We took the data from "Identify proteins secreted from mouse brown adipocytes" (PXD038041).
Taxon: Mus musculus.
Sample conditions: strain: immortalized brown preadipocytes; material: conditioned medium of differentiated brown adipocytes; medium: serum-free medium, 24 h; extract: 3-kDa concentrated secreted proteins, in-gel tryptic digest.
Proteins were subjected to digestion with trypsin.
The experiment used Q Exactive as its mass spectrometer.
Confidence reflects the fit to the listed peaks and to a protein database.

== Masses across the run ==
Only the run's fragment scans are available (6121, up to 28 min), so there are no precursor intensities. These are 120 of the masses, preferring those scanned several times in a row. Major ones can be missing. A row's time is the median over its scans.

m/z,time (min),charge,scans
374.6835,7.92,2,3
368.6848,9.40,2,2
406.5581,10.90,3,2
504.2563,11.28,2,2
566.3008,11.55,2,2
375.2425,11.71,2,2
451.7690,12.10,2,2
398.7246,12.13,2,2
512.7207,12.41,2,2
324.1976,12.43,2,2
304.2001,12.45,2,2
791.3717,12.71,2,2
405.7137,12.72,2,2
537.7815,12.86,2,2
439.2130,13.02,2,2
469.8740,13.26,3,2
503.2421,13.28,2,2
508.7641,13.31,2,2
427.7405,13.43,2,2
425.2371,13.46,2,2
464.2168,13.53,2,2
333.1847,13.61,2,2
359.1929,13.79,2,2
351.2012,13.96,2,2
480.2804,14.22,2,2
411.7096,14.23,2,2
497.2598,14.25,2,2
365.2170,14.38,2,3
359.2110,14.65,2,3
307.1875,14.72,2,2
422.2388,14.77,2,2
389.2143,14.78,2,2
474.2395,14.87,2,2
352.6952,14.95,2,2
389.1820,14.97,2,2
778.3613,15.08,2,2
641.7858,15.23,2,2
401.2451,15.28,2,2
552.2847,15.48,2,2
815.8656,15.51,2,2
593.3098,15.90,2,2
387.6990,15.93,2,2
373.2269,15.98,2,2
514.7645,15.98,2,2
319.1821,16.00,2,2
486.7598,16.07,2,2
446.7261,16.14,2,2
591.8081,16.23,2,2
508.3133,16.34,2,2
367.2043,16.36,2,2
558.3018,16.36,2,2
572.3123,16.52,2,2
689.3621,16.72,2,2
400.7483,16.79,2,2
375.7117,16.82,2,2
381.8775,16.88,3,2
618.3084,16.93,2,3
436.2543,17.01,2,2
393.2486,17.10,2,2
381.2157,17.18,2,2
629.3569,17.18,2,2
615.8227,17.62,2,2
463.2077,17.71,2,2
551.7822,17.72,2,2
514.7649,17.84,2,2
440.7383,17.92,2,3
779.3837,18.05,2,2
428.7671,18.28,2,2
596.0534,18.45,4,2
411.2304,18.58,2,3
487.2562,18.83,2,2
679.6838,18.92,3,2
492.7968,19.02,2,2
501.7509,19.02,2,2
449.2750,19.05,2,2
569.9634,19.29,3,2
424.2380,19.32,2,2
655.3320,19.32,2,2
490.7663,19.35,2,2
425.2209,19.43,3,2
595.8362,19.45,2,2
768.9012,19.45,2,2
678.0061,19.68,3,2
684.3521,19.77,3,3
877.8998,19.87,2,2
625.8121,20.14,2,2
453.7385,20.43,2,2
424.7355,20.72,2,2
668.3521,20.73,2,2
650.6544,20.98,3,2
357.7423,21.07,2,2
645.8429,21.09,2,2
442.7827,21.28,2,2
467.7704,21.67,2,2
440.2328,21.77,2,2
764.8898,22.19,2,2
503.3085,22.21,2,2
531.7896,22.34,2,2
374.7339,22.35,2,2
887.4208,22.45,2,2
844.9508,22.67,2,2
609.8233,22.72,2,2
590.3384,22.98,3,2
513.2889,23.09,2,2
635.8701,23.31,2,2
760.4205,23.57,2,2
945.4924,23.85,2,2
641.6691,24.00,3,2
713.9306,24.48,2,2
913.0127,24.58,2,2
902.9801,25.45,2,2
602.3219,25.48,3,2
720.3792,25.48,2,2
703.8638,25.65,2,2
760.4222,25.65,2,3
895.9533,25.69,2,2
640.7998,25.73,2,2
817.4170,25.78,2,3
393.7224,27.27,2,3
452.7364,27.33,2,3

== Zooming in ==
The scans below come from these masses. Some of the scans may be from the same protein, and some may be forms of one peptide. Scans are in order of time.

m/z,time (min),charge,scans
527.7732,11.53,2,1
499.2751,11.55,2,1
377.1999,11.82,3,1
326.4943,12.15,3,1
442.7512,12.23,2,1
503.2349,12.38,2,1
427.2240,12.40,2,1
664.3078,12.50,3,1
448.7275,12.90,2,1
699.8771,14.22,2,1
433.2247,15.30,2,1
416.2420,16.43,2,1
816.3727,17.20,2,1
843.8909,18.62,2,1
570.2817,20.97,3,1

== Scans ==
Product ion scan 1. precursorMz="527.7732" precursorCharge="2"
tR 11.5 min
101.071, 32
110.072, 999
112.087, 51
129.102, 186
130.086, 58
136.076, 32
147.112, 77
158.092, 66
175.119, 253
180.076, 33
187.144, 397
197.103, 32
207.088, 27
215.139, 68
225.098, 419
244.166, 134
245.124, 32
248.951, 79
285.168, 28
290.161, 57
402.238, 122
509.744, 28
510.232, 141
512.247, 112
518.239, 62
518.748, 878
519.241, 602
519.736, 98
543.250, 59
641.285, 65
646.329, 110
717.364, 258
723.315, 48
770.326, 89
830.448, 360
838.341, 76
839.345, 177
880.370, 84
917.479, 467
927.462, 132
Sequence: HSLATQNQR
Estimated probability: 99%
Explained peaks: Imm-H at 110.072, y8 at 917.479, b2 at 225.098, y7 at 830.448, y6 at 717.364, y1 at 175.119, y5 at 646.329, y1-NH3 at 158.092, Imm-R-NH3 at 112.087, a2 at 197.103, Imm-Q at 101.071, y2-H2O at 285.168, b2-H2O at 207.088

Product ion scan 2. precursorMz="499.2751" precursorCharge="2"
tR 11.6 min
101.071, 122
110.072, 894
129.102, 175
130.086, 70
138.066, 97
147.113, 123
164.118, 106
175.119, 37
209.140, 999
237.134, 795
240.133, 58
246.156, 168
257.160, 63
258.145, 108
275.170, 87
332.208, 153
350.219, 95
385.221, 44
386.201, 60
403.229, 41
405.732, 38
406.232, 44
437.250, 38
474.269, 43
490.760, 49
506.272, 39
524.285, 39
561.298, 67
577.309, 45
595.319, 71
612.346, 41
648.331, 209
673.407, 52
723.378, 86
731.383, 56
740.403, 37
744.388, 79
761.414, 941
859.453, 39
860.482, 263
Sequence: HVISSAQQK
Estimated probability: 99%
Explained peaks: a2 at 209.140, y7 at 761.414, Imm-H at 110.072, b2 at 237.134, y8 at 860.482, y6 at 648.331, y1-H2O at 129.102, b3-H2O at 332.208, y1 at 147.113, Imm-Q at 101.071, y2-NH3 at 258.145, b3 at 350.219, y2 at 275.170, b7 at 723.378, y7-NH3 at 744.388, b6 at 595.319, y1-NH3 at 130.086, y5 at 561.298, y2-H2O at 257.160, y3-NH3 at 386.201, parent-NH3²⁺ at 490.760, b6-H2O at 577.309, y3-H2O at 385.221, y4 at 474.269, y3 at 403.229, b5 at 524.285, b5-H2O at 506.272, b4 at 437.250

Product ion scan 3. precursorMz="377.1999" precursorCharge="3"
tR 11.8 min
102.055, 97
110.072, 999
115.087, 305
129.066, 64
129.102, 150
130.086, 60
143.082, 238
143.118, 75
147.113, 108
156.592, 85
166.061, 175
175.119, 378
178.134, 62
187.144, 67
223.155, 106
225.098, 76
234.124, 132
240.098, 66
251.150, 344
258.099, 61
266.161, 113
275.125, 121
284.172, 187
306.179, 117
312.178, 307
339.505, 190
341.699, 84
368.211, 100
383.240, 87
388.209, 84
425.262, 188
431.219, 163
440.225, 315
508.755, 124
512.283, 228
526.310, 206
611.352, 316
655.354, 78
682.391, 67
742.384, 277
Sequence: LHHSETLHR
Estimated probability: 99%
Explained peaks: Imm-H at 110.072, y1 at 175.119, b2 at 251.150, y7²⁺ at 440.225, y2 at 312.178, y6 at 742.384, y4 at 526.310, y8³⁺ at 339.505, y3 at 425.262, y7-H2O²⁺ at 431.219, y8²⁺ at 508.755, int HH at 275.125, a2 at 223.155, Imm-E at 102.055, y2²⁺ at 156.592, b3 at 388.209, y5 at 655.354, int HS at 225.098

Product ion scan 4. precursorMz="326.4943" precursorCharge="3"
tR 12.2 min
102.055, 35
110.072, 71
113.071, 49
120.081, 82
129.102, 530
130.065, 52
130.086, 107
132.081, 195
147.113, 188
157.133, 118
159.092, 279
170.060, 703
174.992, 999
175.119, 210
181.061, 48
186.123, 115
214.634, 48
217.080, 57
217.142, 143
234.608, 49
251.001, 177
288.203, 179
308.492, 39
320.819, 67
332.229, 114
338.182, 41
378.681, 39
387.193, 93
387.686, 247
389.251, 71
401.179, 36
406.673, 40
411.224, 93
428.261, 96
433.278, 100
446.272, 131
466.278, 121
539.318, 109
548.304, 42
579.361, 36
Sequence: WQDDTGKK
Estimated probability: 99%
Explained peaks: y1-H2O at 129.102, Imm-W at 159.092, y7-NH3²⁺ at 387.686, y1 at 147.113, y4²⁺ at 217.142, y3 at 332.229, y1-NH3 at 130.086, y4 at 433.278, y7-H2O²⁺ at 387.193, parent-NH3³⁺ at 320.819, y5 at 548.304

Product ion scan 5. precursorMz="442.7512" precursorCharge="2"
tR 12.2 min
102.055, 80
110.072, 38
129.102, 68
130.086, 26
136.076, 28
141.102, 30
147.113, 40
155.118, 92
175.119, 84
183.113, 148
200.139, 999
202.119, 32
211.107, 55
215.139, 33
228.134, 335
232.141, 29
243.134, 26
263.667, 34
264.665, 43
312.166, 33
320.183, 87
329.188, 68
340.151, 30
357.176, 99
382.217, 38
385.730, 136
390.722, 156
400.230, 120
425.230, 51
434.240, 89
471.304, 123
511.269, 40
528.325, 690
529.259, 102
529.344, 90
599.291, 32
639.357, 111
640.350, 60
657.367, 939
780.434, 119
Sequence: NLEGPARK
Estimated probability: 99%
Explained peaks: a2 at 200.139, y6 at 657.367, y5 at 528.325, b2 at 228.134, y7²⁺ at 385.730, y4 at 471.304, y6-H2O at 639.357, b3 at 357.176, parent-NH3²⁺ at 434.240, y6-H2O²⁺ at 320.183, Imm-E at 102.055, y1-H2O at 129.102, y6²⁺ at 329.188, b2-NH3 at 211.107, y5²⁺ at 264.665, y1 at 147.113, int GPAR at 382.217, int LE-CO at 215.139, b3-NH3 at 340.151, int LE at 243.134, y1-NH3 at 130.086

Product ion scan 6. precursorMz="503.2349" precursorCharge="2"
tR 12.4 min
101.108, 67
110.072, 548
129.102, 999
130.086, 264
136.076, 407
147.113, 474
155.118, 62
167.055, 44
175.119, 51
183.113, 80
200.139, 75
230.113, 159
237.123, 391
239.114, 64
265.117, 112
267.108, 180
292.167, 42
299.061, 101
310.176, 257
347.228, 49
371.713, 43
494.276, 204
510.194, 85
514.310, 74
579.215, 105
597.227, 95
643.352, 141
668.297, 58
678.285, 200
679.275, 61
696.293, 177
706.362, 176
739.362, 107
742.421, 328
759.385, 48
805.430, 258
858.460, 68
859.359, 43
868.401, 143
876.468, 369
Sequence: HENESVYK
Estimated probability: 99%
Explained peaks: y1-H2O at 129.102, Imm-H at 110.072, y1 at 147.113, Imm-Y at 136.076, y1-NH3 at 130.086, y2 at 310.176, b6-H2O at 678.285, b2 at 267.108, b6 at 696.293, y7 at 868.401, y6 at 739.362, b5-H2O at 579.215, b5 at 597.227, b4 at 510.194, Imm-K at 101.108, a2 at 239.114, b6-NH3 at 679.275, a6 at 668.297, b7 at 859.359, y2-H2O at 292.167

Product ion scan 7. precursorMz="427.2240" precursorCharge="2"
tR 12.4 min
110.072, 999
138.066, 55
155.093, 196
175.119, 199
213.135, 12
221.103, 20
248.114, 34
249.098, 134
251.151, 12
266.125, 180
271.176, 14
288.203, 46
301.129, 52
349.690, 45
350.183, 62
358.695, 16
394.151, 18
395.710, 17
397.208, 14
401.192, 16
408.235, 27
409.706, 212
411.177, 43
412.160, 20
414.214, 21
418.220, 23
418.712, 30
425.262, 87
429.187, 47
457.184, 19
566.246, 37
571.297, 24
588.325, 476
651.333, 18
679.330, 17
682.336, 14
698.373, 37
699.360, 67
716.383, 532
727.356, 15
Sequence: HGANWLR
Estimated probability: 30%
Other candidates: HGNAWLR [20%]
These differ by one swap of neighbours.
Explained peaks for the first candidate: Imm-H at 110.072, y6 at 716.383, y4 at 588.325, y1 at 175.119, b3 at 266.125, y6-NH3 at 699.360, y6-NH3²⁺ at 350.183, int NW at 301.129, int GANW at 429.187, y2 at 288.203, b5 at 566.246, b3-H2O at 248.114, parent-NH3²⁺ at 418.712, y4-NH3 at 571.297, parent-H2O²⁺ at 418.220, int NWL at 414.214, a6 at 651.333, b6 at 679.330, y6²⁺ at 358.695, y2-NH3 at 271.176

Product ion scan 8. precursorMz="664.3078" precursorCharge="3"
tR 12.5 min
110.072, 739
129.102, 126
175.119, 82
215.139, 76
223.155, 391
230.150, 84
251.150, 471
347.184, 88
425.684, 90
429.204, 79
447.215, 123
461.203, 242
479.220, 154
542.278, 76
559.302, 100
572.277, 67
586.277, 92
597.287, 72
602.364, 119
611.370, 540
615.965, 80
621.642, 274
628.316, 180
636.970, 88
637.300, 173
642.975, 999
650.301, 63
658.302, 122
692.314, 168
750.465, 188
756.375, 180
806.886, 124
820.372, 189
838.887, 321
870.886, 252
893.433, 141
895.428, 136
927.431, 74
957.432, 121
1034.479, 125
Sequence: HLNSHM(ox)NALHQGM(ox)QANR
Estimated probability: 99%
Explained peaks: parent-CH4SO³⁺ at 642.975, Imm-H at 110.072, b2 at 251.150, a2 at 223.155, y15-CH4SO²⁺ at 838.887, y15²⁺ at 870.886, b8²⁺ at 461.203, y7 at 820.372, y6-CH4SO at 628.316, y7-CH4SO at 756.375, y6 at 692.314, y8²⁺ at 479.220, y8-CH4SO at 893.433, y16-CH4SO²⁺ at 895.428, b9 at 1034.479, parent-H2O³⁺ at 658.302, y8 at 957.432, b10²⁺ at 586.277, b7²⁺ at 425.684, b3-H2O at 347.184, y1 at 175.119, y16²⁺ at 927.431, b11²⁺ at 650.301

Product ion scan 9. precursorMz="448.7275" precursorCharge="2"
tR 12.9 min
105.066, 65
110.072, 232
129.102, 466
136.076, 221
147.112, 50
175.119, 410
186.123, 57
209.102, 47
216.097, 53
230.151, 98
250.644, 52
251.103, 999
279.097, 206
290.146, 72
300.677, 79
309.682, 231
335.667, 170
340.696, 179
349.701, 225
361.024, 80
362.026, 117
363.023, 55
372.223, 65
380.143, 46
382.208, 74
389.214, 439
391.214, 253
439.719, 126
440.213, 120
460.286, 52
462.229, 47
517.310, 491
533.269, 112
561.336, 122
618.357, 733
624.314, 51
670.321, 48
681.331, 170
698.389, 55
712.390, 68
Sequence: DYTKVDR
Estimated probability: 99%
Explained peaks: a2 at 251.103, y5 at 618.357, y4 at 517.310, y3 at 389.214, y1 at 175.119, y6²⁺ at 391.214, y5²⁺ at 309.682, Imm-Y at 136.076, b2 at 279.097, parent-H2O²⁺ at 439.719, parent-NH3²⁺ at 440.213, int TK at 230.151, y5-H2O²⁺ at 300.677, y6-H2O²⁺ at 382.208, y2 at 290.146, y4-NH3²⁺ at 250.644, b3 at 380.143

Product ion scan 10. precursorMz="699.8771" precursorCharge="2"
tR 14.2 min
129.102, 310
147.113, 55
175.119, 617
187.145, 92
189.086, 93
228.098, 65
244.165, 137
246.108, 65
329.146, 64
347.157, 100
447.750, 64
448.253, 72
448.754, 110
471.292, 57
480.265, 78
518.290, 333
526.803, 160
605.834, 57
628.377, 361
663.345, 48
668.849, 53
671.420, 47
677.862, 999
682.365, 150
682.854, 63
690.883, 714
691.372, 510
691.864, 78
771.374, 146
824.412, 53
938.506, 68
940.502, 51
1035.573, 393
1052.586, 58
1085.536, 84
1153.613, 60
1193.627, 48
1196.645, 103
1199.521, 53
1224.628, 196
Sequence: TSGTPGNRPGSVIR
Estimated probability: 90%
Explained peaks: y1 at 175.119, y10-NH3 at 1035.573, y6 at 628.377, y10-NH3²⁺ at 518.290, b13 at 1224.628, y10²⁺ at 526.803, b8 at 771.374, b4 at 347.157, b2 at 189.086, y9-NH3 at 938.506, b3 at 246.108, b3-H2O at 228.098, b4-H2O at 329.146, y10 at 1052.586, y12²⁺ at 605.834, y12-NH3 at 1193.627

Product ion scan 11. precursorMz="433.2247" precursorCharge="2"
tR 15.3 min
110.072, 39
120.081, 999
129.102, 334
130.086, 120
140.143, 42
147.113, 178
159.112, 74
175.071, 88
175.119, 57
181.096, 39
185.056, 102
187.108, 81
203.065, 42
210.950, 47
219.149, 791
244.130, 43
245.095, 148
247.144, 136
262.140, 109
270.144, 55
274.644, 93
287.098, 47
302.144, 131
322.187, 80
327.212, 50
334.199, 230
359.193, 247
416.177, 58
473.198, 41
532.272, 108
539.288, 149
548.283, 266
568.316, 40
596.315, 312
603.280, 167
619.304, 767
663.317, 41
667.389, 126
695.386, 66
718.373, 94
Sequence: FVSVGNDK
Estimated probability: 99%
Explained peaks: Imm-F at 120.081, a2 at 219.149, y6 at 619.304, y1-H2O at 129.102, y1 at 147.113, b2 at 247.144, y1-NH3 at 130.086, y2 at 262.140, y5 at 532.272, y7 at 718.373, int VS at 187.108, int VS-CO at 159.112, y4-NH3 at 416.177, int GND at 287.098, y2-H2O at 244.130

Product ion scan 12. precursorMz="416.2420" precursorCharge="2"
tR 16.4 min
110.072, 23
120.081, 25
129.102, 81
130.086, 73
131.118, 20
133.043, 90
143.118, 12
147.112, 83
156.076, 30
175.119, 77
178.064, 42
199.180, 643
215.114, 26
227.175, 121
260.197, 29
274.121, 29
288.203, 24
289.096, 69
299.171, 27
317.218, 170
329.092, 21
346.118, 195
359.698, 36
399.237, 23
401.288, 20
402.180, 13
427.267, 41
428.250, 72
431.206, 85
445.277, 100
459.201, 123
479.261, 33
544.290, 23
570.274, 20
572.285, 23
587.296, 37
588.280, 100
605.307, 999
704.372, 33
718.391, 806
Sequence: ILC(cam)QGLK
Estimated probability: 99%
Explained peaks: y5 at 605.307, y6 at 718.391, a2 at 199.180, int C(cam)QG at 346.118, y3 at 317.218, int LC(cam)QG at 459.201, b2 at 227.175, y5-NH3 at 588.280, y4 at 445.277, Imm-C(cam) at 133.043, y1 at 147.112, y1-H2O at 129.102, y1-NH3 at 130.086, y4-NH3 at 428.250, int C(cam)Q at 289.096, y4-H2O at 427.267, y6²⁺ at 359.698, int LC(cam) at 274.121, y2 at 260.197, int QGL at 299.171, b5 at 572.285, a5 at 544.290, int LC(cam)Q at 402.180

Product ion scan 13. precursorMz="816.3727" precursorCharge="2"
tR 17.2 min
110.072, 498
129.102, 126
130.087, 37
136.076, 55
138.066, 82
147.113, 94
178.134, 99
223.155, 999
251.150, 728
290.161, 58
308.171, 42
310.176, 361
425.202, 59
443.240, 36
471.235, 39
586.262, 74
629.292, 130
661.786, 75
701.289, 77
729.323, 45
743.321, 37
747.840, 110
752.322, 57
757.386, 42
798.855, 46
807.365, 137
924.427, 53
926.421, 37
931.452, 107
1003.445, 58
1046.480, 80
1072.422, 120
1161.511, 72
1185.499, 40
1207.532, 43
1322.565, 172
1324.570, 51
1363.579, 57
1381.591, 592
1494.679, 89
Sequence: HIGYDDSSKGFDYK
Estimated probability: 99%
Explained peaks: a2 at 223.155, b2 at 251.150, y12 at 1381.591, Imm-H at 110.072, y2 at 310.176, b12 at 1322.565, parent-H2O²⁺ at 807.365, y5 at 629.292, y1-H2O at 129.102, y13²⁺ at 747.840, y8 at 931.452, y1 at 147.113, y13 at 1494.679, y9 at 1046.480, b6 at 701.289, b12²⁺ at 661.786, b5 at 586.262, y10 at 1161.511, y3 at 425.202, b9 at 1003.445, b3-H2O at 290.161, y12-H2O at 1363.579, Imm-Y at 136.076, y11 at 1324.570, b11 at 1207.532, b3 at 308.171, y6 at 757.386, b4 at 471.235, y1-NH3 at 130.087, b13²⁺ at 743.321, a4 at 443.240

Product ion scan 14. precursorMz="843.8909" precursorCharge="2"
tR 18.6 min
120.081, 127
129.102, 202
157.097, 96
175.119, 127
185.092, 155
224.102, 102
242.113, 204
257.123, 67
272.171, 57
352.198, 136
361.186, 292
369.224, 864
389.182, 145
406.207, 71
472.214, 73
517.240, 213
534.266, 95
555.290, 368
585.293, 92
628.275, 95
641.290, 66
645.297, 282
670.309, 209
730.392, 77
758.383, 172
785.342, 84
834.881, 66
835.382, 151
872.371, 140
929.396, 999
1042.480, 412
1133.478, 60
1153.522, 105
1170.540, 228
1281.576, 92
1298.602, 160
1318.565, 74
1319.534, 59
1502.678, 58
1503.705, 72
Sequence: PSGFQQIGSDDGEPPR
Estimated probability: 99%
Explained peaks: y9 at 929.396, y3 at 369.224, y10 at 1042.480, y5 at 555.290, a4 at 361.186, b6 at 645.297, y11 at 1170.540, b5 at 517.240, y6 at 670.309, b3 at 242.113, b7 at 758.383, y12 at 1298.602, b2 at 185.092, parent-NH3²⁺ at 835.382, b4 at 389.182, y8 at 872.371, y3-NH3 at 352.198, y1 at 175.119, Imm-F at 120.081, y11-NH3 at 1153.522, b3-H2O at 224.102, a2 at 157.097, b6-NH3 at 628.275, y12-NH3 at 1281.576, y7 at 785.342, a7 at 730.392, b13 at 1318.565, int QQ at 257.123, parent-H2O²⁺ at 834.881, y12-NH3²⁺ at 641.290, y14 at 1502.678, y2 at 272.171

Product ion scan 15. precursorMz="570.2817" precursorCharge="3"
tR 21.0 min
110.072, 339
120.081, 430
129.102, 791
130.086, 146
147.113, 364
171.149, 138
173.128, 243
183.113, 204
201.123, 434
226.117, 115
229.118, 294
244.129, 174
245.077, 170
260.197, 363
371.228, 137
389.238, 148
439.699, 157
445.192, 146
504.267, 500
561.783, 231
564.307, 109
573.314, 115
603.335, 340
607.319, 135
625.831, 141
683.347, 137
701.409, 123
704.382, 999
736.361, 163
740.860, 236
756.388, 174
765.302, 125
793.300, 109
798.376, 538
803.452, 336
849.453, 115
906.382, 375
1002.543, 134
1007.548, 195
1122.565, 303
Sequence: IDDDKDGFVTVDELK
Estimated probability: 99%
Explained peaks: y6 at 704.382, y1-H2O at 129.102, y14²⁺ at 798.376, y4 at 504.267, a2 at 201.123, Imm-F at 120.081, b8 at 906.382, y1 at 147.113, y2 at 260.197, y5 at 603.335, y7 at 803.452, y10 at 1122.565, b2 at 229.118, y13²⁺ at 740.860, y10²⁺ at 561.783, y9 at 1007.548, int DK at 244.129, int DE at 245.077, y3 at 389.238, int TVDE at 445.192, y1-NH3 at 130.086, y11²⁺ at 625.831, y3-H2O at 371.228, y12²⁺ at 683.347

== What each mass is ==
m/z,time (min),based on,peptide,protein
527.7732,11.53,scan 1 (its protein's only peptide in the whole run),HSLATQNQR,Ints14 (rests on one peptide)
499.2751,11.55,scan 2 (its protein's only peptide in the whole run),HVISSAQQK,Phykpl (rests on one peptide)
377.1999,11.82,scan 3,LHHSETLHR,Mlkl
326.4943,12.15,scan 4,WQDDTGKK,Rpl3
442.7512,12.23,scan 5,NLEGPARK,Slc2a4
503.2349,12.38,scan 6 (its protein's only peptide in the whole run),HENESVYK,Kpna2 (rests on one peptide)
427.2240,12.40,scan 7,HGANWLR (only a guess),-
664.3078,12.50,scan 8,HLNSHM(ox)NALHQGM(ox)QANR,G6pdx
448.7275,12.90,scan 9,DYTKVDR,Mat2a (or a close relative)
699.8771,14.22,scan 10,TSGTPGNRPGSVIR,Spag9
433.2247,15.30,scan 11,FVSVGNDK,Mlkl
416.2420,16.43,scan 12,ILC(cam)QGLK,Rnh1 (or a close relative)
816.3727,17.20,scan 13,HIGYDDSSKGFDYK,Mat2a
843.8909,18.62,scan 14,PSGFQQIGSDDGEPPR,Slc2a4
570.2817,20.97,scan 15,IDDDKDGFVTVDELK,Calu

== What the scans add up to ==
- Scans 3 and 11: 2 peptides of Mixed lineage kinase domain-like protein (Mlkl, Q9D2Y4). These scans cover residues 87-94 and 309-317 of its 472 residues.
- Scans 5 and 14: 2 peptides of Solute carrier family 2, facilitated glucose transporter member 4 (Slc2a4, P14142). These scans cover residues 2-17 and 235-242 of its 509 residues.
- Scans 9 and 13: 2 peptides of S-adenosylmethionine synthase isoform type-2 (Mat2a, Q3THS6). These scans cover residues 89-102 and 286-292 of its 395 residues. 1 of the peptides could also come from a close relative.